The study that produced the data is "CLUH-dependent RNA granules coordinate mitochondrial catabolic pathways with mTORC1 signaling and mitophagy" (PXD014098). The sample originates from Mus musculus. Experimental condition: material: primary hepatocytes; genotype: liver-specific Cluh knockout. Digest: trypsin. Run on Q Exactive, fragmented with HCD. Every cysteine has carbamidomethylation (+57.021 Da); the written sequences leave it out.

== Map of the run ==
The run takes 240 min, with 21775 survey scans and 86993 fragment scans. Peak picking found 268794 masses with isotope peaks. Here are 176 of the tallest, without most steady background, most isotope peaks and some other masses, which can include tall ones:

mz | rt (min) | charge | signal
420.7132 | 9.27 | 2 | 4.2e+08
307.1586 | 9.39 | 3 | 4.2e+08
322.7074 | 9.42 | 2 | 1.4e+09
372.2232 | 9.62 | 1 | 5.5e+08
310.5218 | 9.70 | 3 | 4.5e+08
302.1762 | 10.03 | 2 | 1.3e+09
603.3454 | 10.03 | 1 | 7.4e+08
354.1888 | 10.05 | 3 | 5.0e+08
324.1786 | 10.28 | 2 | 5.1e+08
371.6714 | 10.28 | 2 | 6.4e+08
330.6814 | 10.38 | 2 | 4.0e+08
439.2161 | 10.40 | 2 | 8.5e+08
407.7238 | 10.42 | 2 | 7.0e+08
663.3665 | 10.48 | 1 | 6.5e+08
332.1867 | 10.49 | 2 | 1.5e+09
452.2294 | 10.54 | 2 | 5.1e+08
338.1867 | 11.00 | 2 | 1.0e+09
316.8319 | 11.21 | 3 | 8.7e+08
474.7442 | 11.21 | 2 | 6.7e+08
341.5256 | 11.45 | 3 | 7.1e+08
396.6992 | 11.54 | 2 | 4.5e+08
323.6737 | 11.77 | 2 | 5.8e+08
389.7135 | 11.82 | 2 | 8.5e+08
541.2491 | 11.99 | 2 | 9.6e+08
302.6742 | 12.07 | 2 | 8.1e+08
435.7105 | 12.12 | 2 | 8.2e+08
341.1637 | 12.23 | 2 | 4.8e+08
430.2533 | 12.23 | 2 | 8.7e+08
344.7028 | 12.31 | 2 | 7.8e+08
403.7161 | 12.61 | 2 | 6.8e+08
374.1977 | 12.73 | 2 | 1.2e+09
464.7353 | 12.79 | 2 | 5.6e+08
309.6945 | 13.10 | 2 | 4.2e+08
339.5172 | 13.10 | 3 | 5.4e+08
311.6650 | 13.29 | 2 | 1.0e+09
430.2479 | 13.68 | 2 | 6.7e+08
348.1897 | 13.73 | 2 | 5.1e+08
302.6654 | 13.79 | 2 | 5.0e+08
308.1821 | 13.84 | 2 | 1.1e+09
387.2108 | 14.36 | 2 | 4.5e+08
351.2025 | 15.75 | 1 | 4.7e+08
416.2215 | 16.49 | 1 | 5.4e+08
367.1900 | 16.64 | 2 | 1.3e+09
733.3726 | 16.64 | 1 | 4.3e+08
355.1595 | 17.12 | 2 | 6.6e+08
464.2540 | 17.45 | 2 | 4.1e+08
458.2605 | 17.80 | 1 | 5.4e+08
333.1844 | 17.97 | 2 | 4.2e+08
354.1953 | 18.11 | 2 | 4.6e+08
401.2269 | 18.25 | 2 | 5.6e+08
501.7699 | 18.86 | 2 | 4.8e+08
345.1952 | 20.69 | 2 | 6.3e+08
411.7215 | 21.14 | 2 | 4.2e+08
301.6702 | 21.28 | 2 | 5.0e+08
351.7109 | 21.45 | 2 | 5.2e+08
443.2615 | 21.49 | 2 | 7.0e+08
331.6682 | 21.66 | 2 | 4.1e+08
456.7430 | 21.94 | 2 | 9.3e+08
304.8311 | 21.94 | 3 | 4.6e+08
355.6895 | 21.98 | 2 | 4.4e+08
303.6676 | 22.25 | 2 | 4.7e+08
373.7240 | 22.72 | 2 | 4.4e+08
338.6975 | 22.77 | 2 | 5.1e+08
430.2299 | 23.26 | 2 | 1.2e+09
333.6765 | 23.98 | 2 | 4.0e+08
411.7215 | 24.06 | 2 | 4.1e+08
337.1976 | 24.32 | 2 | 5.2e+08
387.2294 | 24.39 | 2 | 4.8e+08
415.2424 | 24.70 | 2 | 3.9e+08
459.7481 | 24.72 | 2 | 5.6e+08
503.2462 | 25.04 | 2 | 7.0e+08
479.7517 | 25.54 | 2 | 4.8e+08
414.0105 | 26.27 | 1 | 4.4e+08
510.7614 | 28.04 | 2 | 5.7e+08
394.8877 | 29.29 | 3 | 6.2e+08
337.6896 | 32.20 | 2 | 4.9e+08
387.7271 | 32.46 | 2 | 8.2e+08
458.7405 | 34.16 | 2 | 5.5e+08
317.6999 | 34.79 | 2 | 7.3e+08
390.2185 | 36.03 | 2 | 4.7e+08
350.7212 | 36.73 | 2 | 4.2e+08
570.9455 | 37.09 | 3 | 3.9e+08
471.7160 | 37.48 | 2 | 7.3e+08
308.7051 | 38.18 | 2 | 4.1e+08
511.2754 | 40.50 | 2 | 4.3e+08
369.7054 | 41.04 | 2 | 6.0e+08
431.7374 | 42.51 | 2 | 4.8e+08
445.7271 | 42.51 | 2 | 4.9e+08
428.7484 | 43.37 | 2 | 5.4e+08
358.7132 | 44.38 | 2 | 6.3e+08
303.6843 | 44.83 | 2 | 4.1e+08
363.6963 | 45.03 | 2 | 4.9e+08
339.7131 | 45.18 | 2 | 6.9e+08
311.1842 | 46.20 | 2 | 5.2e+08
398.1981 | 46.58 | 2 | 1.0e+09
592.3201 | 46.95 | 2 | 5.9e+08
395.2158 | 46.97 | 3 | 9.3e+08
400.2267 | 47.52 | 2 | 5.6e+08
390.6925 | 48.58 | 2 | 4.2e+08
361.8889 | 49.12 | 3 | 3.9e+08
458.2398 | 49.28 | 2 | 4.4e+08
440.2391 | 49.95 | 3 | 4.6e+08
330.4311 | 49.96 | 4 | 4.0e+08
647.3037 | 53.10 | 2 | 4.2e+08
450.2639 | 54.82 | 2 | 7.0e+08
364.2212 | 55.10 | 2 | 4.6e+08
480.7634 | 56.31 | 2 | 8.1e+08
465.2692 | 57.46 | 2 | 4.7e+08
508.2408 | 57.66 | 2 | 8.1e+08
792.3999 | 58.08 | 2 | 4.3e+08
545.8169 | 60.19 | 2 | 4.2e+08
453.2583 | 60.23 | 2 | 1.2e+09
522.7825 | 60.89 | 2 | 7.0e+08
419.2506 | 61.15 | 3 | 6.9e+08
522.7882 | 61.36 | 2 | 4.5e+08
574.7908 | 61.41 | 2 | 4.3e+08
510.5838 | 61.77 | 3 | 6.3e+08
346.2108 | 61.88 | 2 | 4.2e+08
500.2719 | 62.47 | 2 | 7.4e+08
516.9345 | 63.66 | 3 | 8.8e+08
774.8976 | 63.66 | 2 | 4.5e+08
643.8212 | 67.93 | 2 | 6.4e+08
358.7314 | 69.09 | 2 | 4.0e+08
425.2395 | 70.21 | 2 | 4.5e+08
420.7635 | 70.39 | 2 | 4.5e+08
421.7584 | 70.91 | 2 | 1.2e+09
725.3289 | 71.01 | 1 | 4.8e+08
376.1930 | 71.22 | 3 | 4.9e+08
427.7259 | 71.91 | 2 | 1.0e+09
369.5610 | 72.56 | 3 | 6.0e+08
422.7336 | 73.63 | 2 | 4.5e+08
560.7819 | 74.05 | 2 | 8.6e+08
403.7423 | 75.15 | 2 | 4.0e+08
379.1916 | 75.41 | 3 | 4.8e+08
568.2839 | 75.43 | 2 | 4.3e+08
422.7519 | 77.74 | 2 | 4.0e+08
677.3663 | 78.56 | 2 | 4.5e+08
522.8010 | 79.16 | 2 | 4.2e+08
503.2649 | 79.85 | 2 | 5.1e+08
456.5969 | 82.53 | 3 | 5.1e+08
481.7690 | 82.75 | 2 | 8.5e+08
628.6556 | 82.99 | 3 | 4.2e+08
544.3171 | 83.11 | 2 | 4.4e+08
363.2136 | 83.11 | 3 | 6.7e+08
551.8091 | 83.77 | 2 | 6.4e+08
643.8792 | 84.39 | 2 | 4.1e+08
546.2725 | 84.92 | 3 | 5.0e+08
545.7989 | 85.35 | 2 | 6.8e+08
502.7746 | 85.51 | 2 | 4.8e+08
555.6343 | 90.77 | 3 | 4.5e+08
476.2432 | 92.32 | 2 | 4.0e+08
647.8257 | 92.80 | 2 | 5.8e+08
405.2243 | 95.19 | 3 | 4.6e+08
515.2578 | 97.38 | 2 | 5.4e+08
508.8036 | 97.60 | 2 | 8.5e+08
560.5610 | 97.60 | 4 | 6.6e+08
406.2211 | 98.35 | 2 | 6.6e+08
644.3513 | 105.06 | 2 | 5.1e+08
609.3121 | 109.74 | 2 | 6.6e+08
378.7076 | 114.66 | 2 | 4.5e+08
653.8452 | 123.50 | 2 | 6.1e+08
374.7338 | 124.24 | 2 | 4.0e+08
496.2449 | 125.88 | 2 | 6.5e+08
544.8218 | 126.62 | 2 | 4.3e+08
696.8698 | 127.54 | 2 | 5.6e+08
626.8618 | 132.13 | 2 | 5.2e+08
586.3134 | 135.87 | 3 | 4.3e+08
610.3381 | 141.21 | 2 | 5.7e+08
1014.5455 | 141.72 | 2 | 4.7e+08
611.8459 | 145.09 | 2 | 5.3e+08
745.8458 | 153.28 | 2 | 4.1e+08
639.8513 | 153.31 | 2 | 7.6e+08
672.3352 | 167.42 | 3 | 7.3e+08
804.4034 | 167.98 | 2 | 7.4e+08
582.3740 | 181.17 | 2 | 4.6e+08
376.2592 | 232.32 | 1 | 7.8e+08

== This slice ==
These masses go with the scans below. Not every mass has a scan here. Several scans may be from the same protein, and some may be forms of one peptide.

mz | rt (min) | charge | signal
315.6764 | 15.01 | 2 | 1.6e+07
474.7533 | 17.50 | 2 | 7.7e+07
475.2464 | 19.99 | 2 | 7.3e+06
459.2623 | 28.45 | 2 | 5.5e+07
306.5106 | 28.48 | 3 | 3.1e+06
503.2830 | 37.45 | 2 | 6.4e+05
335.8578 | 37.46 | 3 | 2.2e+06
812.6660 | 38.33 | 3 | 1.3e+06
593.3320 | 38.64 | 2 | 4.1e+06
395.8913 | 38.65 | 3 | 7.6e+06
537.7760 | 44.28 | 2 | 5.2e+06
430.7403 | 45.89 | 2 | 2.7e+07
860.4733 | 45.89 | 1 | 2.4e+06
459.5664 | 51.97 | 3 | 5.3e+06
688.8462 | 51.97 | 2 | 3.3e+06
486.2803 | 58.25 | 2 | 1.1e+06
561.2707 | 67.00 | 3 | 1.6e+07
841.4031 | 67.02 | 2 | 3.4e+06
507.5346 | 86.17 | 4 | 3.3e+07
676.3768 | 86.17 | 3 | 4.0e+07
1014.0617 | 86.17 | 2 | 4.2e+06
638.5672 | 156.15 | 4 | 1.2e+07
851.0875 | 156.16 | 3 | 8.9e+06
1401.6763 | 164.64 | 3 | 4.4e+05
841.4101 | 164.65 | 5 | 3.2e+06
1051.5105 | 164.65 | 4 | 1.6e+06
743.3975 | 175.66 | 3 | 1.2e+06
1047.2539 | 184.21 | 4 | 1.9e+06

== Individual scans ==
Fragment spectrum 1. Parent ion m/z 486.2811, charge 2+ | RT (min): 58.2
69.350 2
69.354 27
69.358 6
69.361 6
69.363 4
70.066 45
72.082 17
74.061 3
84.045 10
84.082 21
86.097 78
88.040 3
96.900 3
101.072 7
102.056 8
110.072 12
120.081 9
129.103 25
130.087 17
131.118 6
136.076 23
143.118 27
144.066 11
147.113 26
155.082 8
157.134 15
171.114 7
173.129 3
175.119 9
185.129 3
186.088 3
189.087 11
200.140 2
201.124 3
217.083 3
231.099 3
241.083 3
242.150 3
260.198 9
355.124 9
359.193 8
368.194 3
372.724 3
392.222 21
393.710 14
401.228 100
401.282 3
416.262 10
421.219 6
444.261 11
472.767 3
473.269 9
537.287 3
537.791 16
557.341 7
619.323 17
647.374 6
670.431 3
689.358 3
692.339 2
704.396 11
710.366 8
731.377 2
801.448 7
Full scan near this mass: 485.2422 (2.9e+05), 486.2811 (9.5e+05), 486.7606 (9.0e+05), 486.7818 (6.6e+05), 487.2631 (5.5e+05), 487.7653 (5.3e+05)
Assigned peaks:
m/z 147.113: y1
m/z 647.374: y6
m/z 704.396: y7
m/z 801.448: y8
m/z 401.228: y8++
m/z 171.114: b2
m/z 129.103: y1-H2O
m/z 130.087: y1-NH3
m/z 392.222: y8-H2O++
m/z 143.118: a2
m/z 155.082: int. PG
m/z 186.088: int. QG
m/z 242.150: int. LQ
m/z 70.066: imm. P
m/z 74.061: imm. T
m/z 84.045: imm. Q-NH3
m/z 84.082: imm. K-NH3
m/z 86.097: imm. L/I
m/z 101.072: imm. Q
Assignment: GLPGTLQGTK, 90%
From: FAD-dependent oxidoreductase domain-containing protein 1 (Foxred1, Q3TQB2)

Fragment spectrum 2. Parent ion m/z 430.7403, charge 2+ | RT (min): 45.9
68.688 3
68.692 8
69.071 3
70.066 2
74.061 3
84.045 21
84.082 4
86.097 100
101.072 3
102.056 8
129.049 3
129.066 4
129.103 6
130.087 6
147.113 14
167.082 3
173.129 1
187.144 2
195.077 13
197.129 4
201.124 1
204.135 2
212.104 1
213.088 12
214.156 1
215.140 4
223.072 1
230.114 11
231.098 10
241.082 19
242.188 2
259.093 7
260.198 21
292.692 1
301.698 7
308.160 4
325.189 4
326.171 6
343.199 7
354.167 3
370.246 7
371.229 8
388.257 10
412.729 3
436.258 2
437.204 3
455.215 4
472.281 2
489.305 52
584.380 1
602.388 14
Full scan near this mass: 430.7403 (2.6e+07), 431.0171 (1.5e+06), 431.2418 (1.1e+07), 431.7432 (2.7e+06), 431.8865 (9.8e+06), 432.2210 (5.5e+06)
Assigned peaks:
m/z 147.113: y1
m/z 260.198: y2
m/z 388.257: y3
m/z 489.305: y4
m/z 602.388: y5
m/z 301.698: y5++
m/z 259.093: b2
m/z 129.103: y1-H2O
m/z 130.087: y1-NH3
m/z 242.188: y2-H2O
m/z 370.246: y3-H2O
m/z 371.229: y3-NH3
m/z 472.281: y4-NH3
m/z 584.380: y5-H2O
m/z 292.692: y5-H2O++
m/z 241.082: b2-H2O
m/z 354.167: b3-H2O
m/z 455.215: b4-H2O
m/z 102.056: a1
m/z 231.098: a2
m/z 187.144: int. IT-CO
m/z 197.129: int. IT-H2O
m/z 212.104: int. TQ-H2O
m/z 215.140: int. IT
m/z 230.114: int. TQ
m/z 325.189: int. ITQ-H2O
m/z 343.199: int. ITQ
m/z 74.061: imm. T
m/z 84.045: imm. E-H2O
m/z 84.082: imm. K-NH3
m/z 86.097: imm. L/I
m/z 101.072: imm. Q
Assignment: EEITQLK, 99%
From: Ribosome-binding protein 1 (Rrbp1, Q99PL5)

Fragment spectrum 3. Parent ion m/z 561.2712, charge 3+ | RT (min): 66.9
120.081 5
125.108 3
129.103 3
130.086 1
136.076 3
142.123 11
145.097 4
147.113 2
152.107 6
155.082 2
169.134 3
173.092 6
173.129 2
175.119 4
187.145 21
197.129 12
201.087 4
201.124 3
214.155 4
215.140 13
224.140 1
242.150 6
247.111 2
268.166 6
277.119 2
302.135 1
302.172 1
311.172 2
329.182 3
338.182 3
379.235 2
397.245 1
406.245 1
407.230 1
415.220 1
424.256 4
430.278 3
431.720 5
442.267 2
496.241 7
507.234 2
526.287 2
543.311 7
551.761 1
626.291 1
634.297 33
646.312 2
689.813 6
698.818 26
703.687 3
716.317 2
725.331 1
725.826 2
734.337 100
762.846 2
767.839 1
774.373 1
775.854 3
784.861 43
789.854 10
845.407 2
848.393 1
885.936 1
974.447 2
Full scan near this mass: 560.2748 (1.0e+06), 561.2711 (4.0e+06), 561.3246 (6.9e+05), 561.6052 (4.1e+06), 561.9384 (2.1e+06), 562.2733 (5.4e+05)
Assigned peaks:
m/z 175.119: y1
m/z 507.234: y4
m/z 431.720: y7++
m/z 496.241: y8++
m/z 634.297: y10++
m/z 698.818: y11++
m/z 734.337: y12++
m/z 784.861: y13++
m/z 215.140: b2
m/z 415.220: b4
m/z 646.312: y5-NH3
m/z 774.373: y6-NH3
m/z 845.407: y7-NH3
m/z 974.447: y8-NH3
m/z 551.761: y9-H2O++
m/z 689.813: y11-H2O++
m/z 725.331: y12-H2O++
m/z 725.826: y12-NH3++
m/z 775.854: y13-H2O++
m/z 197.129: b2-H2O
m/z 268.166: b3-H2O
m/z 187.145: a2
m/z 145.097: int. TA-CO
m/z 155.082: int. TA-H2O
m/z 173.092: int. TA
m/z 201.087: int. AE
m/z 277.119: int. EF
m/z 302.135: int. TAE
m/z 120.081: imm. F
Assignment: LTAEFEEAQRTACR, 99%
From: Ribosome-binding protein 1 (Rrbp1, Q99PL5)

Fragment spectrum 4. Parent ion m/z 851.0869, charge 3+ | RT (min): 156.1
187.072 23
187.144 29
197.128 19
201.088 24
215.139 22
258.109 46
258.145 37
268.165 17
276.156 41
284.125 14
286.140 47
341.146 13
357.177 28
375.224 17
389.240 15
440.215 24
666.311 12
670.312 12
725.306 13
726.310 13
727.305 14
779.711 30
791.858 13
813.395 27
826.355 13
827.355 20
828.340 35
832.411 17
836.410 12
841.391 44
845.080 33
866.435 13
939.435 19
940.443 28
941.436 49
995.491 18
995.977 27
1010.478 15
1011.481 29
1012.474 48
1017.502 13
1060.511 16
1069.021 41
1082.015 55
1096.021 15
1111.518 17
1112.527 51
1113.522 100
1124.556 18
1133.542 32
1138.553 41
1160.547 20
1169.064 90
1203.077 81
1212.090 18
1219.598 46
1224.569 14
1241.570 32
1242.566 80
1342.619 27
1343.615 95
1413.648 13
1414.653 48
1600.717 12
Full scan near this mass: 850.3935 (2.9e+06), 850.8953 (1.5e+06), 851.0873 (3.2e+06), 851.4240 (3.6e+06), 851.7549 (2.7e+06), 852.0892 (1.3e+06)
Compared with scan 3, this peptide measures about 869.45 Da heavier. The peaks in common include that scan's b2. Shifted by that mass, divided by the ion's charge: scan 3's y7++ to 866.435 (y14++ here), y10++ to 1069.021 (y17++ here), y11++ to 1133.542 (y18++ here), y12++ to 1169.064 (y19++ here), y13++ to 1219.598 (y20++ here).
Assigned peaks:
m/z 276.156: y2
m/z 389.240: y3
m/z 866.435: y14++
m/z 995.491: y16++
m/z 1069.021: y17++
m/z 1133.542: y18++
m/z 1169.064: y19++
m/z 779.711: y19+++
m/z 1219.598: y20++
m/z 813.395: y20+++
m/z 215.139: b2
m/z 1017.502: b17++
m/z 1082.015: b18++
m/z 1138.553: b19++
m/z 1203.077: b20++
m/z 258.145: y2-H2O
m/z 1060.511: y17-NH3++
m/z 1160.547: y19-NH3++
m/z 197.128: b2-H2O
m/z 268.165: b3-H2O
m/z 187.144: a2
m/z 845.080: precursor-H2O+++
Assignment: LTAEFEEAQRTACRIQEELEK, 99%
From: Ribosome-binding protein 1 (Rrbp1, Q99PL5)

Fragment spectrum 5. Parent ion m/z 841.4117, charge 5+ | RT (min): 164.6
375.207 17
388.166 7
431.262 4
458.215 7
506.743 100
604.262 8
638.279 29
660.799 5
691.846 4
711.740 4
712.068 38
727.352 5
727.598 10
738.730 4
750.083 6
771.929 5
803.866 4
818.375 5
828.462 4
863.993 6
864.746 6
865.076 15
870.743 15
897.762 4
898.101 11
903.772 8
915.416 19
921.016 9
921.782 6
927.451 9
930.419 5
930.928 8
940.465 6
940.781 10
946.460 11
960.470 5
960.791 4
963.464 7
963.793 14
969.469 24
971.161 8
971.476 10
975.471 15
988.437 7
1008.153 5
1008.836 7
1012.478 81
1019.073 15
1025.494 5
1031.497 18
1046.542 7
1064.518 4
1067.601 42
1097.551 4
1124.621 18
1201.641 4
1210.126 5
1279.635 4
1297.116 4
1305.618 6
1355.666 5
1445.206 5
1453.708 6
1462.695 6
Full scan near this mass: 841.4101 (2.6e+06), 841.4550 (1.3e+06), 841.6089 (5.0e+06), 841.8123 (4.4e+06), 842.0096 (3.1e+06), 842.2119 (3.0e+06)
Assigned peaks:
m/z 375.207: y3
m/z 818.375: y7
m/z 915.416: y8
m/z 458.215: y8++
m/z 1012.478: y9
m/z 506.743: y9++
m/z 1279.635: y12
m/z 1097.551: b19++
m/z 1305.618: b23++
m/z 870.743: b23+++
m/z 903.772: b24+++
m/z 927.451: b25+++
m/z 946.460: b26+++
m/z 1462.695: b27++
m/z 975.471: b27+++
m/z 1031.497: b29+++
m/z 1064.518: b30+++
m/z 1297.116: b23-NH3++
m/z 1453.708: b27-H2O++
m/z 638.279: int. PPAEQD
Assignment: QSDELALVRQQLSDMRSHVEDGDVAGSPAVPPAEQDPMK, 90%
From: Ribosome-binding protein 1 (Rrbp1, Q99PL5)

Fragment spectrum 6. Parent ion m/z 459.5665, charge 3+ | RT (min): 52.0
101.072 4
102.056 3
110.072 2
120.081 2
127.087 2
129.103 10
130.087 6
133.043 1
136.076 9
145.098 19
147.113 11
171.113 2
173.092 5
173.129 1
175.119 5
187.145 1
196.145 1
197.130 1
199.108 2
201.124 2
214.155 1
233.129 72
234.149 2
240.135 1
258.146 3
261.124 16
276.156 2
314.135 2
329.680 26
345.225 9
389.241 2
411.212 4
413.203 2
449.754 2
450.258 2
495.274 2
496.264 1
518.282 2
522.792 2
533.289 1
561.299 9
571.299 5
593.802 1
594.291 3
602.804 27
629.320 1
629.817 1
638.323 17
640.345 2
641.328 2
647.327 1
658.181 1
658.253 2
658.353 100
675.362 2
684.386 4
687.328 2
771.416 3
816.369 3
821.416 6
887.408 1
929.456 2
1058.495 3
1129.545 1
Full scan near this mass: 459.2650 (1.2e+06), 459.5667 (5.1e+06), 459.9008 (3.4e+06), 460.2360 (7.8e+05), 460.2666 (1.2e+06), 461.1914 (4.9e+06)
Assigned peaks:
m/z 147.113: y1
m/z 276.156: y2
m/z 389.241: y3
m/z 518.282: y4
m/z 647.327: y5
m/z 522.792: y8++
m/z 602.804: y9++
m/z 638.323: y10++
m/z 173.092: b2
m/z 129.103: y1-H2O
m/z 130.087: y1-NH3
m/z 258.146: y2-H2O
m/z 629.320: y5-H2O
m/z 593.802: y9-H2O++
m/z 594.291: y9-NH3++
m/z 145.098: a2
m/z 101.072: imm. Q
m/z 102.056: imm. E
m/z 133.043: imm. C(cam)
Assignment: TACRIQEELEK, 99%
From: Ribosome-binding protein 1 (Rrbp1, Q99PL5)

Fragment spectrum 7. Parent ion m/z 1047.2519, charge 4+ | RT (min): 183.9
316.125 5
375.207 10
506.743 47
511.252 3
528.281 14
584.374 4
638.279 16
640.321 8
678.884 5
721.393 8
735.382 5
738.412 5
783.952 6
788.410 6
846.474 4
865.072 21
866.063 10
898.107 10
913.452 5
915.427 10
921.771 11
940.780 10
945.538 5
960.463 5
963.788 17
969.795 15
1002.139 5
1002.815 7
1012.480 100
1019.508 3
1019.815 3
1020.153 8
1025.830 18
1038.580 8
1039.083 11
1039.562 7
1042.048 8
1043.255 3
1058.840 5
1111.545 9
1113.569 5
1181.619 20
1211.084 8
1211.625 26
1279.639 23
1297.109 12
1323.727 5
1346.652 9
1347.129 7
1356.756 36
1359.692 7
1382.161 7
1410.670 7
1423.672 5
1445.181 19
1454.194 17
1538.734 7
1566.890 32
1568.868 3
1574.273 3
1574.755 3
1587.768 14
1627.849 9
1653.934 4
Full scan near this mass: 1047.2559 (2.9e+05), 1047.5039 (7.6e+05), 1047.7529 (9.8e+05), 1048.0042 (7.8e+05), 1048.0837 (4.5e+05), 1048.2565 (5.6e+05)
Against scan 5, this peptide measures about 17.04 Da lighter. The peaks in common include scan 5's y3, y8, y9, y9++ and y12. Shifted by that mass, divided by the ion's charge: scan 5's b23++ to 1297.109, b23+++ to 865.072, b24+++ to 898.107, b25+++ to 921.771, b26+++ to 940.780.
Assigned peaks:
m/z 375.207: y3
m/z 915.427: y8
m/z 1012.480: y9
m/z 506.743: y9++
m/z 1111.545: y10
m/z 1279.639: y12
m/z 640.321: y12++
m/z 1423.672: y14
m/z 1211.084: b21++
m/z 1297.109: b23++
m/z 865.072: b23+++
m/z 1346.652: b24++
m/z 898.107: b24+++
m/z 1382.161: b25++
m/z 921.771: b25+++
m/z 1410.670: b26++
m/z 940.780: b26+++
m/z 1454.194: b27++
m/z 969.795: b27+++
m/z 1002.139: b28+++
m/z 1025.830: b29+++
m/z 1587.768: b30++
m/z 1058.840: b30+++
m/z 788.410: y16-H2O++
m/z 1445.181: b27-H2O++
m/z 638.279: int. PPAEQD
Assignment: [Gln->pyro-Glu]-QSDELALVRQQLSDMRSHVEDGDVAGSPAVPPAEQDPMK, 90%
From: Ribosome-binding protein 1 (Rrbp1, Q99PL5)

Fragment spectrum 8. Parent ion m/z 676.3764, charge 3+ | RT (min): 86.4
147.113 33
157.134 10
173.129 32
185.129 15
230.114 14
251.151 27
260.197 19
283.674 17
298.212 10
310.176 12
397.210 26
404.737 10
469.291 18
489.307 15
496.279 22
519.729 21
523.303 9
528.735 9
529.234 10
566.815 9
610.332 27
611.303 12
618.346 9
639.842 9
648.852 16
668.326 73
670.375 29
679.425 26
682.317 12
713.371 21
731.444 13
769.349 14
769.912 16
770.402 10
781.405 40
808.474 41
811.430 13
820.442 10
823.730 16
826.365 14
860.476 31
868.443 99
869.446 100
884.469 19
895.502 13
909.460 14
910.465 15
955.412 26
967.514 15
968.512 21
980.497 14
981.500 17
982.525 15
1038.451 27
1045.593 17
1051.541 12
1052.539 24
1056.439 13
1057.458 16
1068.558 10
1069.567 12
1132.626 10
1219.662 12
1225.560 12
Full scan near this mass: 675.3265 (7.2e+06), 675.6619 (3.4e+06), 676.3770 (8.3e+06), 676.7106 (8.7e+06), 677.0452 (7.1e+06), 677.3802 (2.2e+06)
Compared with scan 2, the neutral mass is about 1166.64 Da heavier. Recurring here: that scan's y1, y2 and y4.
Assigned peaks:
m/z 147.113: y1
m/z 260.197: y2
m/z 489.307: y4
m/z 731.444: y6
m/z 860.476: y7
m/z 1045.593: y9
m/z 523.303: y9++
m/z 1132.626: y10
m/z 566.815: y10++
m/z 1219.662: y11
m/z 610.332: y11++
m/z 469.291: b5
m/z 283.674: b6++
m/z 679.425: b7
m/z 808.474: b8
m/z 404.737: b8++
m/z 895.502: b9
m/z 982.525: b10
m/z 648.852: b13++
m/z 713.371: b14++
m/z 769.912: b15++
m/z 820.442: b16++
m/z 884.469: b17++
m/z 639.842: b13-H2O++
m/z 811.430: b16-H2O++
m/z 670.375: precursor-H2O+++
m/z 397.210: int. GPLE
Assignment: LRAAGPLESSGKEEITQLK, 99%
From: Ribosome-binding protein 1 (Rrbp1, Q99PL5)

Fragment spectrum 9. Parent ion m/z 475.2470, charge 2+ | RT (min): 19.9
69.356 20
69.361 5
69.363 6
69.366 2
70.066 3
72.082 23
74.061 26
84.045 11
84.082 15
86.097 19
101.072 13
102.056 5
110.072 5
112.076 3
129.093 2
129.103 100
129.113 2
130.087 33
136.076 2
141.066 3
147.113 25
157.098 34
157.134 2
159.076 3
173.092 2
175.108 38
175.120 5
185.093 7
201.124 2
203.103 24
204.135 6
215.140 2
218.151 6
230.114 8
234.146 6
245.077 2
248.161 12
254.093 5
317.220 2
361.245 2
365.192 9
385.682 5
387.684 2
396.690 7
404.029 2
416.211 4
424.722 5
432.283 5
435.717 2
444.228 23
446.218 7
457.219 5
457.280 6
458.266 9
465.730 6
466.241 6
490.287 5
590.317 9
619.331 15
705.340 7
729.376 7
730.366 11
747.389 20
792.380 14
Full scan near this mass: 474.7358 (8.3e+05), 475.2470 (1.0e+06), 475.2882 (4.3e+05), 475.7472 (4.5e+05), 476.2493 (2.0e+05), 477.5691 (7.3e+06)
Assigned peaks:
m/z 147.113: y1
m/z 248.161: y2
m/z 361.245: y3
m/z 490.287: y4
m/z 619.331: y5
m/z 747.389: y6
m/z 424.722: y7++
m/z 203.103: b2
m/z 129.103: y1-H2O
m/z 130.087: y1-NH3
m/z 729.376: y6-H2O
m/z 730.366: y6-NH3
m/z 365.192: y6-H2O++
m/z 416.211: y7-NH3++
m/z 185.093: b2-H2O
m/z 74.061: a1
m/z 175.108: a2
m/z 466.241: precursor-H2O++
m/z 84.045: imm. E-H2O
m/z 84.082: imm. K-NH3
m/z 86.097: imm. L/I
m/z 101.072: imm. Q
m/z 102.056: imm. E
Assignment: TTQEQ[Deamidated]LTK, 99%
From: Ribosome-binding protein 1 (Rrbp1, Q99PL5)

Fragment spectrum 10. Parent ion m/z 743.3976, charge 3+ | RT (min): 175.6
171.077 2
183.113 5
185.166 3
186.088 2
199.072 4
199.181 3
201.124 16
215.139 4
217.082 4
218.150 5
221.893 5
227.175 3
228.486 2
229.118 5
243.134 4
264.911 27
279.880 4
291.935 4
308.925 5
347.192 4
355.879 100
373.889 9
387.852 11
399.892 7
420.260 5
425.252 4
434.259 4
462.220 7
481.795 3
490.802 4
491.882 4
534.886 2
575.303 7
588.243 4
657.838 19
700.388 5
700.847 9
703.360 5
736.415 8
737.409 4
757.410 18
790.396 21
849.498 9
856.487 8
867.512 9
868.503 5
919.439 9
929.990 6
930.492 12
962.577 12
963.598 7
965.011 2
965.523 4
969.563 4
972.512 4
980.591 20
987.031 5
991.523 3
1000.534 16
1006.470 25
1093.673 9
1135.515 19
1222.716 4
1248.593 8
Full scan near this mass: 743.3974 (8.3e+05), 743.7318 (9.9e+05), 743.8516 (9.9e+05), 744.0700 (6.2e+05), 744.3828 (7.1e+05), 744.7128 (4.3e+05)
Assigned peaks:
m/z 218.150: y2
m/z 347.192: y3
m/z 462.220: y4
m/z 575.303: y5
m/z 703.360: y6
m/z 790.396: y7
m/z 919.439: y8
m/z 1006.470: y9
m/z 1135.515: y10
m/z 1248.593: y11
m/z 965.011: y17++
m/z 1000.534: y18++
m/z 700.388: y19+++
m/z 229.118: b2
m/z 867.512: b8
m/z 434.259: b8++
m/z 980.591: b9
m/z 490.802: b9++
m/z 1093.673: b10
m/z 1222.716: b11
m/z 991.523: y18-H2O++
m/z 736.415: b7-H2O
m/z 849.498: b8-H2O
m/z 425.252: b8-H2O++
m/z 962.577: b9-H2O
m/z 481.795: b9-H2O++
m/z 201.124: a2
m/z 199.072: int. ES-H2O
m/z 199.181: int. LL-CO
m/z 215.139: int. LE-CO
m/z 217.082: int. ES
m/z 227.175: int. LL
m/z 243.134: int. LE
Assignment: EVAGLRQLLLESQ[Deamidated]SQLDEAK, 99%
From: Ribosome-binding protein 1 (Rrbp1, Q99PL5)

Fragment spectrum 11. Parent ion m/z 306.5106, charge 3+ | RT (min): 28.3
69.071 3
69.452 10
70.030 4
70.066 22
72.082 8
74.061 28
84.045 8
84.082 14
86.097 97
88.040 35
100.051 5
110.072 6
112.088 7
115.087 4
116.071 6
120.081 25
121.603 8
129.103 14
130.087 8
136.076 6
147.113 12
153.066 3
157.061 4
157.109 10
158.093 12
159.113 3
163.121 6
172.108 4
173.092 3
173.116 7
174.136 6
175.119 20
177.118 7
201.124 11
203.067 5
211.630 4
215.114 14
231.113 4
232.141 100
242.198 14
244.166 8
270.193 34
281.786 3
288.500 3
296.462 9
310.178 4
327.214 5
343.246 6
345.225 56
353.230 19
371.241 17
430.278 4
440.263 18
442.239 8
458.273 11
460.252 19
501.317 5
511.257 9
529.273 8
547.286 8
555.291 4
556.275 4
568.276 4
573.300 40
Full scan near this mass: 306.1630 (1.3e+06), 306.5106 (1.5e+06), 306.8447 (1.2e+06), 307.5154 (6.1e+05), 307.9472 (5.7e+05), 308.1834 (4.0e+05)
Assigned peaks:
m/z 175.119: y1
m/z 232.141: y2
m/z 345.225: y3
m/z 173.116: y3++
m/z 460.252: y4
m/z 547.286: y5
m/z 270.193: b2
m/z 371.241: b3
m/z 458.273: b4
m/z 573.300: b5
m/z 157.109: y1-H2O
m/z 158.093: y1-NH3
m/z 215.114: y2-NH3
m/z 327.214: y3-H2O
m/z 442.239: y4-H2O
m/z 529.273: y5-H2O
m/z 353.230: b3-H2O
m/z 177.118: b3-H2O++
m/z 440.263: b4-H2O
m/z 555.291: b5-H2O
m/z 556.275: b5-NH3
m/z 242.198: a2
m/z 343.246: a3
m/z 430.278: a4
m/z 203.067: int. SD
m/z 74.061: imm. T
m/z 86.097: imm. L/I
m/z 88.040: imm. D
m/z 112.088: imm. R-NH3
Assignment: RLTSDLGR, 99%
From: Ribosome-binding protein 1 (Rrbp1, Q99PL5)

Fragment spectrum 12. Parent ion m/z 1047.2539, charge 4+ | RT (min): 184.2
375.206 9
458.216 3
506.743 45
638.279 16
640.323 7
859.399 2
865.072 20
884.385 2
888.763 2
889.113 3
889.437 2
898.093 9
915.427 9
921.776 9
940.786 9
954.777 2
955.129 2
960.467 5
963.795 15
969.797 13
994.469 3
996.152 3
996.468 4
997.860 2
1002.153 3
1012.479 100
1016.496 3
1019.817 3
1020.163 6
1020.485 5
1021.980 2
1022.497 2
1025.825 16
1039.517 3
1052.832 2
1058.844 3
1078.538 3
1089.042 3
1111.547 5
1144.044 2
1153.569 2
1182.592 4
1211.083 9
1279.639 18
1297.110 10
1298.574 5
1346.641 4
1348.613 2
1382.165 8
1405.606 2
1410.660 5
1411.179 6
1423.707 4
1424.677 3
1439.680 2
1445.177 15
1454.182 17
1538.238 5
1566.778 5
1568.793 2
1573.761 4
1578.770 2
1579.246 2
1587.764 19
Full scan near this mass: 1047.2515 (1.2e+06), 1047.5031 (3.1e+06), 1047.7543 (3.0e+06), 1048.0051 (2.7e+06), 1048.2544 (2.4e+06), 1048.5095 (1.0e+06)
Same precursor as scan 7 and at about the same time. The peaks in common include scan 7's b30+++, y3, y8, y9, y9++, y10, y12 and y12++.
Assigned peaks:
m/z 375.206: y3
m/z 915.427: y8
m/z 458.216: y8++
m/z 1012.479: y9
m/z 506.743: y9++
m/z 1111.547: y10
m/z 1182.592: y11
m/z 1279.639: y12
m/z 640.323: y12++
m/z 1423.707: y14
m/z 1566.778: b14
m/z 1039.517: b18++
m/z 1089.042: b19++
m/z 1153.569: b20++
m/z 1211.083: b21++
m/z 1297.110: b23++
m/z 865.072: b23+++
m/z 1346.641: b24++
m/z 898.093: b24+++
m/z 1382.165: b25++
m/z 921.776: b25+++
m/z 1410.660: b26++
m/z 940.786: b26+++
m/z 1454.182: b27++
m/z 969.797: b27+++
m/z 1002.153: b28+++
m/z 1538.238: b29++
m/z 1025.825: b29+++
m/z 1587.764: b30++
m/z 1058.844: b30+++
m/z 994.469: y9-H2O
m/z 996.468: y20-H2O++
m/z 1445.177: b27-H2O++
m/z 1578.770: b30-H2O++
m/z 1579.246: b30-NH3++
m/z 638.279: int. PPAEQD
Assignment: [Gln->pyro-Glu]-QSDELALVRQQLSDMRSHVEDGDVAGSPAVPPAEQDPMK, 90%
From: Ribosome-binding protein 1 (Rrbp1, Q99PL5)

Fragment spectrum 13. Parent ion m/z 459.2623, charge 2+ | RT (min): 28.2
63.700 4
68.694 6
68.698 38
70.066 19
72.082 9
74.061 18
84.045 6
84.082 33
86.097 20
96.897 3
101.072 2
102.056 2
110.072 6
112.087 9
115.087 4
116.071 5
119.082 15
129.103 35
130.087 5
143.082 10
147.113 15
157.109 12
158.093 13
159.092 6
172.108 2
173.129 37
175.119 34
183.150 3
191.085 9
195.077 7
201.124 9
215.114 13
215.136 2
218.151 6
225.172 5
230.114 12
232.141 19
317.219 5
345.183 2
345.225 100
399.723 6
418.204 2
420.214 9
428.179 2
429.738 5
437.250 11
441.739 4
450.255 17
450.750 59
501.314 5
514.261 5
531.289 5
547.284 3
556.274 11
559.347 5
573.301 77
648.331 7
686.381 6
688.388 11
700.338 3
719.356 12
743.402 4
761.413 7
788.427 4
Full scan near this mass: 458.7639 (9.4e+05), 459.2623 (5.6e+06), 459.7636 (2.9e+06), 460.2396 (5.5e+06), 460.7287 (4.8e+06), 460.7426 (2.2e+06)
The same neutral mass as scan 11, in a different charge state and at about the same time. Recurring here: scan 11's b5, y1, y2, y3 and y5.
Assigned peaks:
m/z 175.119: y1
m/z 232.141: y2
m/z 345.225: y3
m/z 547.284: y5
m/z 648.331: y6
m/z 761.413: y7
m/z 573.301: b5
m/z 686.381: b6
m/z 743.402: b7
m/z 157.109: y1-H2O
m/z 158.093: y1-NH3
m/z 215.114: y2-NH3
m/z 556.274: b5-NH3
m/z 450.255: precursor-H2O++
m/z 450.750: precursor-NH3++
m/z 74.061: imm. T
m/z 86.097: imm. L/I
m/z 112.087: imm. R-NH3
Assignment: RLTSDLGR, 99%
From: Ribosome-binding protein 1 (Rrbp1, Q99PL5)

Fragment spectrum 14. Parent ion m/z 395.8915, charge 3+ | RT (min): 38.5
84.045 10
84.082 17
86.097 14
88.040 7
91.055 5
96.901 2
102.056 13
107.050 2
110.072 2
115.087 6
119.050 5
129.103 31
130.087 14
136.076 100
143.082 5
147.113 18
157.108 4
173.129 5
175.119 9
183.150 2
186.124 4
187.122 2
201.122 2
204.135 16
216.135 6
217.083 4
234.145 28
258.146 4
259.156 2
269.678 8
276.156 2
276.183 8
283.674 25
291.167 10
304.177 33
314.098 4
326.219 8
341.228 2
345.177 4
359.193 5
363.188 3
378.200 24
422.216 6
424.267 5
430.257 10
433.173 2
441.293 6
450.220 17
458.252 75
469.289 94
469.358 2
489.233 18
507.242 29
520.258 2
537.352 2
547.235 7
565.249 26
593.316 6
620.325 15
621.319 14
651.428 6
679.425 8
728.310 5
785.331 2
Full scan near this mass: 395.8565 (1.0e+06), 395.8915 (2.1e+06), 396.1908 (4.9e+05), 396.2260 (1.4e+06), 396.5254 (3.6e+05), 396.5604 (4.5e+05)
Relative to scan 8, this peptide measures about 841.45 Da lighter. Recurring here: that scan's b5, b6++, b7 and y1. Moved by the same mass: scan 8's y9 to 204.135 (y2 here), y10 to 291.167 (y3 here), y11 to 378.200 (y4 here).
Assigned peaks:
m/z 147.113: y1
m/z 204.135: y2
m/z 291.167: y3
m/z 378.200: y4
m/z 507.242: y5
m/z 620.325: y6
m/z 359.193: y7++
m/z 341.228: b3
m/z 469.289: b5
m/z 283.674: b6++
m/z 679.425: b7
m/z 129.103: y1-H2O
m/z 130.087: y1-NH3
m/z 186.124: y2-H2O
m/z 489.233: y5-H2O
m/z 441.293: a5
m/z 651.428: a7
m/z 84.045: imm. E-H2O
m/z 84.082: imm. K-NH3
m/z 86.097: imm. L/I
m/z 102.056: imm. E
Assignment: LRAAGPLESSGK, 99%
From: Ribosome-binding protein 1 (Rrbp1, Q99PL5)
Probably co-isolated: RFPGYDSESK, charge 3, m/z 395.86; its peaks: y2 234.145, b2 304.177, y3 363.188, y4 450.220, b4 458.252, y5 565.249, b5 621.319, y6 728.310, y7 785.331

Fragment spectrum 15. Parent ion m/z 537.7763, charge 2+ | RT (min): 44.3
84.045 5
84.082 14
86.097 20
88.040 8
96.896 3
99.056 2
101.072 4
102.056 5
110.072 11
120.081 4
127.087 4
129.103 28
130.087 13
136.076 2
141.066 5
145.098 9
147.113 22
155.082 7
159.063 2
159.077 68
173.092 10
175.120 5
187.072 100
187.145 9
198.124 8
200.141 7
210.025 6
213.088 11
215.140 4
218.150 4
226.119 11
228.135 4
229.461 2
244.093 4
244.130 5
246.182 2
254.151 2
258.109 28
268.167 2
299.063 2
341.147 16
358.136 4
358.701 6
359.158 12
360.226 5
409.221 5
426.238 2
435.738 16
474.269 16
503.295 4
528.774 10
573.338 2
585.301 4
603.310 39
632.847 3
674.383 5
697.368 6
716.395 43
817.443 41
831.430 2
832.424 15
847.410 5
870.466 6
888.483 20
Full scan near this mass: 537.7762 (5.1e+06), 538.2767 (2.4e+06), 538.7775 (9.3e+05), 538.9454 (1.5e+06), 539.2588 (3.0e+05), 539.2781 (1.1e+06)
Assigned peaks:
m/z 147.113: y1
m/z 246.182: y2
m/z 360.226: y3
m/z 474.269: y4
m/z 603.310: y5
m/z 716.395: y6
m/z 358.701: y6++
m/z 817.443: y7
m/z 409.221: y7++
m/z 888.483: y8
m/z 187.072: b2
m/z 258.109: b3
m/z 359.158: b4
m/z 129.103: y1-H2O
m/z 130.087: y1-NH3
m/z 585.301: y5-H2O
m/z 870.466: y8-H2O
m/z 435.738: y8-H2O++
m/z 341.147: b4-H2O
m/z 88.040: a1
m/z 159.077: a2
m/z 528.774: precursor-H2O++
m/z 145.098: int. AT-CO
m/z 155.082: int. AT-H2O
m/z 173.092: int. AT
m/z 187.145: int. TL-CO
m/z 215.140: int. TL
m/z 226.119: int. AAT-H2O
m/z 244.093: int. EN
m/z 244.130: int. AAT
m/z 358.136: int. ENN
m/z 84.045: imm. E-H2O
m/z 84.082: imm. K-NH3
m/z 86.097: imm. L/I
m/z 102.056: imm. E
Assignment: DAATLENNVK, 99%
From: FAD-dependent oxidoreductase domain-containing protein 1 (Foxred1, Q3TQB2)

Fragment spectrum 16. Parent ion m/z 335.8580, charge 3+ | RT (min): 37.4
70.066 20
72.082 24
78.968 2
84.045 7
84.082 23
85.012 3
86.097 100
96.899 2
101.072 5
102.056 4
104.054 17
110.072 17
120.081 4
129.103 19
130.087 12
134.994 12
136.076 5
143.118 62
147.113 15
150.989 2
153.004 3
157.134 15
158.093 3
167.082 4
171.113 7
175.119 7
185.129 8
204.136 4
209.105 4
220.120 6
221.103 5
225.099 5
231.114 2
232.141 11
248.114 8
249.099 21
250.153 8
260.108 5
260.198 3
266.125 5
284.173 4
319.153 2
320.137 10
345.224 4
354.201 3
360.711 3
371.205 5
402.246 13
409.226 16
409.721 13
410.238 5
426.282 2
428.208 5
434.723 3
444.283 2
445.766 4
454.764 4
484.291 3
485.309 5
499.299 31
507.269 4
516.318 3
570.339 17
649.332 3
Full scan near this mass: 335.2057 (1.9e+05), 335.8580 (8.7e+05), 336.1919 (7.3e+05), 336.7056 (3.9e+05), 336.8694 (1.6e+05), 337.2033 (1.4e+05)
Assigned peaks:
m/z 175.119: y1
m/z 232.141: y2
m/z 345.224: y3
m/z 402.246: y4
m/z 499.299: y5
m/z 250.153: y5++
m/z 570.339: y6
m/z 354.201: y7++
m/z 171.113: b2
m/z 507.269: b5
m/z 158.093: y1-NH3
m/z 409.721: y8-NH3++
m/z 143.118: a2
m/z 209.105: int. HA
m/z 266.125: int. QH
m/z 70.066: imm. P
m/z 84.045: imm. Q-NH3
m/z 86.097: imm. L/I
m/z 101.072: imm. Q
m/z 110.072: imm. H
Assignment: GLQHAPGIGR, 99%
From: FAD-dependent oxidoreductase domain-containing protein 1 (Foxred1, Q3TQB2)

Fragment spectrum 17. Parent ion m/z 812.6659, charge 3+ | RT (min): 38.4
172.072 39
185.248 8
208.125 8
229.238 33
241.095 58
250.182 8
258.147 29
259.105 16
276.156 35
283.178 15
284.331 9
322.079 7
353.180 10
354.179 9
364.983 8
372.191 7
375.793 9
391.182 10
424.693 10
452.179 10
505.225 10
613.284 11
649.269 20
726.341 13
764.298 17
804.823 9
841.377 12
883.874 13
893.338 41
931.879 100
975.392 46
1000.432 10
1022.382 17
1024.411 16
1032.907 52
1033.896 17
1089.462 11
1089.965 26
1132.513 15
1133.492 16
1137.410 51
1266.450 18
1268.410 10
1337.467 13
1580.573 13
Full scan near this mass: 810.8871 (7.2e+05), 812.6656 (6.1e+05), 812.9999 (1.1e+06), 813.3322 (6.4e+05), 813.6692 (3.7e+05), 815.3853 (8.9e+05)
Assigned peaks:
m/z 276.156: y2
m/z 391.182: y3
m/z 649.269: y5
m/z 764.298: y6
m/z 893.338: y7
m/z 1022.382: y8
m/z 1137.410: y9
m/z 1266.450: y10
m/z 1580.573: y13
m/z 931.879: y16++
m/z 975.392: y17++
m/z 1032.907: y18++
m/z 172.072: b2
m/z 259.105: b3
m/z 372.191: b4
m/z 258.147: y2-H2O
m/z 241.095: b3-H2O
m/z 354.179: b4-H2O
m/z 283.178: int. PGK
Assignment: NGSLDSPGKQDAEDEEDEEDEK, 99%
From: Nuclear migration protein nudC (Nudc, O35685)

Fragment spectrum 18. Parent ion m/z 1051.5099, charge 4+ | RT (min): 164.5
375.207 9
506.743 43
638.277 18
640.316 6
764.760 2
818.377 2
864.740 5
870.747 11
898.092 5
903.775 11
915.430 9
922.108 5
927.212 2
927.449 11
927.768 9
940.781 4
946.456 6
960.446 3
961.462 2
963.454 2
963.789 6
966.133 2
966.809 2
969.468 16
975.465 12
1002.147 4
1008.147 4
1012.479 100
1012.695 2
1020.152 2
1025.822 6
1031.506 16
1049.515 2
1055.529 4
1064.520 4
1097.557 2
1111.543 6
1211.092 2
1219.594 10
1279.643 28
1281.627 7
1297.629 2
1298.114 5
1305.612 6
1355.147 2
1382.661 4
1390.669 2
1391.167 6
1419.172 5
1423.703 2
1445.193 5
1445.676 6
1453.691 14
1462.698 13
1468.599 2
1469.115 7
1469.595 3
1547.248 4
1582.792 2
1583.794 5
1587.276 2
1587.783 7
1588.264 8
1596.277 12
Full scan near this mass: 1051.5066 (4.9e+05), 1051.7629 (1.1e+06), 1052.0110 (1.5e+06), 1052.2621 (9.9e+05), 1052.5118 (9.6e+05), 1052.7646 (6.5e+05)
Same neutral mass as scan 5, at another charge and at about the same time. The peaks in common include scan 5's b29+++, b30+++, y3, y7, y8, y9, y9++ and y12.
Assigned peaks:
m/z 375.207: y3
m/z 818.377: y7
m/z 915.430: y8
m/z 1012.479: y9
m/z 506.743: y9++
m/z 1111.543: y10
m/z 1279.643: y12
m/z 640.316: y12++
m/z 1423.703: y14
m/z 1583.794: b14
m/z 1097.557: b19++
m/z 1219.594: b21++
m/z 1305.612: b23++
m/z 870.747: b23+++
m/z 1355.147: b24++
m/z 903.775: b24+++
m/z 1390.669: b25++
m/z 927.449: b25+++
m/z 1419.172: b26++
m/z 946.456: b26+++
m/z 1462.698: b27++
m/z 975.465: b27+++
m/z 1031.506: b29+++
m/z 1596.277: b30++
m/z 1064.520: b30+++
m/z 1211.092: b21-NH3++
m/z 1453.691: b27-H2O++
m/z 1587.276: b30-H2O++
m/z 638.277: int. PPAEQD
m/z 1391.167: b25++ isotope
m/z 1587.783: b30-H2O++ isotope
Assignment: QSDELALVRQQLSDMRSHVEDGDVAGSPAVPPAEQDPMK, 90%
From: Ribosome-binding protein 1 (Rrbp1, Q99PL5)

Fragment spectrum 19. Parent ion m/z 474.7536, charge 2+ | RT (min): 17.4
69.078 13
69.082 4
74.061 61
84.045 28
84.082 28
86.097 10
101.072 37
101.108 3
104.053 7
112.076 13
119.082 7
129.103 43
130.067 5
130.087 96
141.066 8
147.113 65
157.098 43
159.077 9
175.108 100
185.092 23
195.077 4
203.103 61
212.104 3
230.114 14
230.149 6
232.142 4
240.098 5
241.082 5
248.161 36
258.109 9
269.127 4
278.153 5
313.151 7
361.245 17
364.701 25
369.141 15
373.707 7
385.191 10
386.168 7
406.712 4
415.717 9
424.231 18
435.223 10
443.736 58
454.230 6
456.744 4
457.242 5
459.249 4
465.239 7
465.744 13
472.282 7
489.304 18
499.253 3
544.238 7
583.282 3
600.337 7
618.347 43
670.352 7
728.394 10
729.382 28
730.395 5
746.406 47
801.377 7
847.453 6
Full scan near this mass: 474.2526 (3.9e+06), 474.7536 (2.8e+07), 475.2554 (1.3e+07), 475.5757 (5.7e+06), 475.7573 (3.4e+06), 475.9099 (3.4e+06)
Compared with scan 9, the neutral mass is about 0.99 Da lighter. Shared peaks include scan 9's b2, y1, y2 and y3. Moved by the same mass, divided by the ion's charge: that scan's y4 to 489.304, y5 to 618.347, y6 to 746.406, y7++ to 424.231.
Assigned peaks:
m/z 147.113: y1
m/z 248.161: y2
m/z 361.245: y3
m/z 489.304: y4
m/z 618.347: y5
m/z 746.406: y6
m/z 373.707: y6++
m/z 847.453: y7
m/z 424.231: y7++
m/z 203.103: b2
m/z 129.103: y1-H2O
m/z 130.087: y1-NH3
m/z 230.149: y2-H2O
m/z 472.282: y4-NH3
m/z 600.337: y5-H2O
m/z 728.394: y6-H2O
m/z 729.382: y6-NH3
m/z 364.701: y6-H2O++
m/z 415.717: y7-NH3++
m/z 185.092: b2-H2O
m/z 313.151: b3-H2O
m/z 74.061: a1
m/z 175.108: a2
m/z 212.104: int. TQ-H2O
m/z 230.114: int. TQ
m/z 240.098: int. QE-H2O
m/z 258.109: int. QE
m/z 386.168: int. QEQ
m/z 499.253: int. QEQL
m/z 84.045: imm. E-H2O
m/z 84.082: imm. K-NH3
m/z 86.097: imm. L/I
m/z 101.072: imm. Q
m/z 101.108: imm. K
Assignment: TTQEQLTK, 99%
From: Ribosome-binding protein 1 (Rrbp1, Q99PL5)

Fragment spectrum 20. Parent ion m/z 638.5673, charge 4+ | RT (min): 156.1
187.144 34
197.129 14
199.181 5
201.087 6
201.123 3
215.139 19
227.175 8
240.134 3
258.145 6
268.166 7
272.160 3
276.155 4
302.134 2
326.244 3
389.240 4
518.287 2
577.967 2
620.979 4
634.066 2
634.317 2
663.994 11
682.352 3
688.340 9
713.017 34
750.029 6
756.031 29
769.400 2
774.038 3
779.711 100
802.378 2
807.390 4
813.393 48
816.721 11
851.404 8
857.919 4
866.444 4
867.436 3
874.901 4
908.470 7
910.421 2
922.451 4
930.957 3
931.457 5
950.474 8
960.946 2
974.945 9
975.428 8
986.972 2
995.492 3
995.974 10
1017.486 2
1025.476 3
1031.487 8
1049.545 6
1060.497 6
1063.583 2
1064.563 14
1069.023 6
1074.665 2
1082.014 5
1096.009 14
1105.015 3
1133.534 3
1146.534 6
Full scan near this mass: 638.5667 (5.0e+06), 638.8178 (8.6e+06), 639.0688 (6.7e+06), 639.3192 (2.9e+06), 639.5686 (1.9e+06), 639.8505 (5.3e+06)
The same neutral mass as scan 4, in a different charge state and at about the same time. Shared peaks include scan 4's y2, y3, y14++, y16++, y17++, y18++, y19+++ and y20+++.
Assigned peaks:
m/z 276.155: y2
m/z 389.240: y3
m/z 518.287: y4
m/z 866.444: y14++
m/z 577.967: y14+++
m/z 930.957: y15++
m/z 620.979: y15+++
m/z 995.492: y16++
m/z 663.994: y16+++
m/z 1069.023: y17++
m/z 713.017: y17+++
m/z 1133.534: y18++
m/z 756.031: y18+++
m/z 779.711: y19+++
m/z 813.393: y20+++
m/z 215.139: b2
m/z 1017.486: b17++
m/z 1082.014: b18++
m/z 802.378: b20+++
m/z 258.145: y2-H2O
m/z 922.451: y15-NH3++
m/z 986.972: y16-NH3++
m/z 197.129: b2-H2O
m/z 268.166: b3-H2O
m/z 187.144: a2
m/z 634.066: precursor-H2O++++
m/z 634.317: precursor-NH3++++
m/z 201.087: int. AE
m/z 302.134: int. TAE
m/z 931.457: y15++ isotope
Assignment: LTAEFEEAQRTACRIQEELEK, 99%
From: Ribosome-binding protein 1 (Rrbp1, Q99PL5)

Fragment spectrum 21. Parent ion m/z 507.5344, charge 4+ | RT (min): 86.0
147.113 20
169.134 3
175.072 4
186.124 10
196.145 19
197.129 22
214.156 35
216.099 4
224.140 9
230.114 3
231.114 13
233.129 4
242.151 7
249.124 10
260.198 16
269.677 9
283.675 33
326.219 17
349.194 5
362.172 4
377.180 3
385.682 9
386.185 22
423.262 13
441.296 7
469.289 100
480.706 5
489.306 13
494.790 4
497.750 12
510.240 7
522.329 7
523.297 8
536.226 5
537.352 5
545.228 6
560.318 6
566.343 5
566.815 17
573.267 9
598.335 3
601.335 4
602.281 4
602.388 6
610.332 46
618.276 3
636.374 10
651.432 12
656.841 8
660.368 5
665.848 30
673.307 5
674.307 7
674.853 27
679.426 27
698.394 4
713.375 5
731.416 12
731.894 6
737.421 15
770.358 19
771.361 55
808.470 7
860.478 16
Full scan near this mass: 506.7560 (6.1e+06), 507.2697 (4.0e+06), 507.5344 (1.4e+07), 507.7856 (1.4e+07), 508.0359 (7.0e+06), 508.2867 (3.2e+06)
Same neutral mass as scan 8, in a different charge state and at about the same time. Recurring here: scan 8's b14++, y1, y2, y4, y7, y9++, y10++ and y11++.
Assigned peaks:
m/z 147.113: y1
m/z 260.198: y2
m/z 489.306: y4
m/z 602.388: y5
m/z 860.478: y7
m/z 494.790: y8++
m/z 523.297: y9++
m/z 566.815: y10++
m/z 610.332: y11++
m/z 674.853: y12++
m/z 469.289: b5
m/z 566.343: b6
m/z 283.675: b6++
m/z 679.426: b7
m/z 808.470: b8
m/z 713.375: b14++
m/z 665.848: y12-H2O++
m/z 441.296: a5
m/z 651.432: a7
m/z 175.072: int. SS
m/z 186.124: int. GK
m/z 214.156: int. QL-CO
m/z 230.114: int. TQ
m/z 242.151: int. QL
Assignment: LRAAGPLESSGKEEITQLK, 99%
From: Ribosome-binding protein 1 (Rrbp1, Q99PL5)

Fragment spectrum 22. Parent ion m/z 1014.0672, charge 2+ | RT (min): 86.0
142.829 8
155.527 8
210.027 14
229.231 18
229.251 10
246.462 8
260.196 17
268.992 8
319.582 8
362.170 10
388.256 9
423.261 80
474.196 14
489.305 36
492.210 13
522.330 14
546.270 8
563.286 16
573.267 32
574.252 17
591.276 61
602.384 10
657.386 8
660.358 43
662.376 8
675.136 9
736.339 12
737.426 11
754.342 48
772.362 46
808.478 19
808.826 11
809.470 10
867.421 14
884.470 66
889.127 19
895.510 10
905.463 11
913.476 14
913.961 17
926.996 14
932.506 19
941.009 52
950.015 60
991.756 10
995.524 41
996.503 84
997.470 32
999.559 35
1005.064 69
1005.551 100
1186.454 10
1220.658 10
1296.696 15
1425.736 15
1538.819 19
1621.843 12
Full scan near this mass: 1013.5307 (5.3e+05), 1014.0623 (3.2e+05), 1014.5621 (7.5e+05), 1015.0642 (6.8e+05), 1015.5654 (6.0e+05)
Same neutral mass as scan 21, in a different charge state and at about the same time. Shared peaks include that scan's b8, y2, y4 and y5.
Assigned peaks:
m/z 260.196: y2
m/z 388.256: y3
m/z 489.305: y4
m/z 602.384: y5
m/z 808.478: b8
m/z 895.510: b9
m/z 1296.696: b13
m/z 1425.736: b14
m/z 1538.819: b15
m/z 884.470: b17++
m/z 941.009: b18++
m/z 1621.843: b16-H2O
m/z 932.506: b18-NH3++
m/z 1005.064: precursor-H2O++
m/z 1005.551: precursor-NH3++
Assignment: LRAAGPLESSGKEEITQLK, 90%
From: Ribosome-binding protein 1 (Rrbp1, Q99PL5)

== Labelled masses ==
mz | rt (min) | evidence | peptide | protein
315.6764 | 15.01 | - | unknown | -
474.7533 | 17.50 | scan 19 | TTQEQLTK | Rrbp1
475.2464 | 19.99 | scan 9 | TTQEQ[Deamidated]LTK | Rrbp1
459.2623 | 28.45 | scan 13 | RLTSDLGR | Rrbp1
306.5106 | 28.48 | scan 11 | RLTSDLGR | Rrbp1
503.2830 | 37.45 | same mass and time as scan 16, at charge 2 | GLQHAPGIGR | Foxred1
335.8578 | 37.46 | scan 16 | GLQHAPGIGR | Foxred1
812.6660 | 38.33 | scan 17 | NGSLDSPGKQDAEDEEDEEDEK | Nudc
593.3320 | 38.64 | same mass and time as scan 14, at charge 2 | LRAAGPLESSGK | Rrbp1
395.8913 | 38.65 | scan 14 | LRAAGPLESSGK | Rrbp1
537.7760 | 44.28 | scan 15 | DAATLENNVK | Foxred1
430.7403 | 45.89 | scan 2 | EEITQLK | Rrbp1
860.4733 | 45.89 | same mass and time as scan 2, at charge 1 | EEITQLK | Rrbp1
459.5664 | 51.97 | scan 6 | TACRIQEELEK | Rrbp1
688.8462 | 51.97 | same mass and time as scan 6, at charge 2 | TACRIQEELEK | Rrbp1
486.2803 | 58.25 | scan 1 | GLPGTLQGTK | Foxred1
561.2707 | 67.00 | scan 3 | LTAEFEEAQRTACR | Rrbp1
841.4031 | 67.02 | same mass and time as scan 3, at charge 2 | LTAEFEEAQRTACR | Rrbp1
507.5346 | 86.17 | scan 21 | LRAAGPLESSGKEEITQLK | Rrbp1
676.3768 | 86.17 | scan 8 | LRAAGPLESSGKEEITQLK | Rrbp1
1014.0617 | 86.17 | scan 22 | LRAAGPLESSGKEEITQLK | Rrbp1
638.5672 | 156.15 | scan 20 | LTAEFEEAQRTACRIQEELEK | Rrbp1
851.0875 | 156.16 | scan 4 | LTAEFEEAQRTACRIQEELEK | Rrbp1
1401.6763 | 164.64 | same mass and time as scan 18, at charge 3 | QSDELALVRQQLSDMRSHVEDGDVAGSPAVPPAEQDPMK | Rrbp1
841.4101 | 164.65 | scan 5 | QSDELALVRQQLSDMRSHVEDGDVAGSPAVPPAEQDPMK | Rrbp1
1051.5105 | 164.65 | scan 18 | QSDELALVRQQLSDMRSHVEDGDVAGSPAVPPAEQDPMK | Rrbp1
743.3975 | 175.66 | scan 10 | EVAGLRQLLLESQ[Deamidated]SQLDEAK | Rrbp1
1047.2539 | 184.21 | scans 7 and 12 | [Gln->pyro-Glu]-QSDELALVRQQLSDMRSHVEDGDVAGSPAVPPAEQDPMK | Rrbp1

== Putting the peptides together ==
- Scans 1, 15 and 16: 3 peptides of FAD-dependent oxidoreductase domain-containing protein 1 (Foxred1, Q3TQB2). These scans cover residues 168-177, 308-317 and 442-451 of its 487 residues.
- Scans 2, 3, 4, 5, 6, 7, 8, 9, 10, 11, 12, 13, 14, 18, 19, 20, 21 and 22: 10 peptides of Ribosome-binding protein 1 (Rrbp1, Q99PL5). These scans cover residues 1421-1440, 1446-1484, 1506-1545, 1553-1560 and 1571-1578 of its 1605 residues.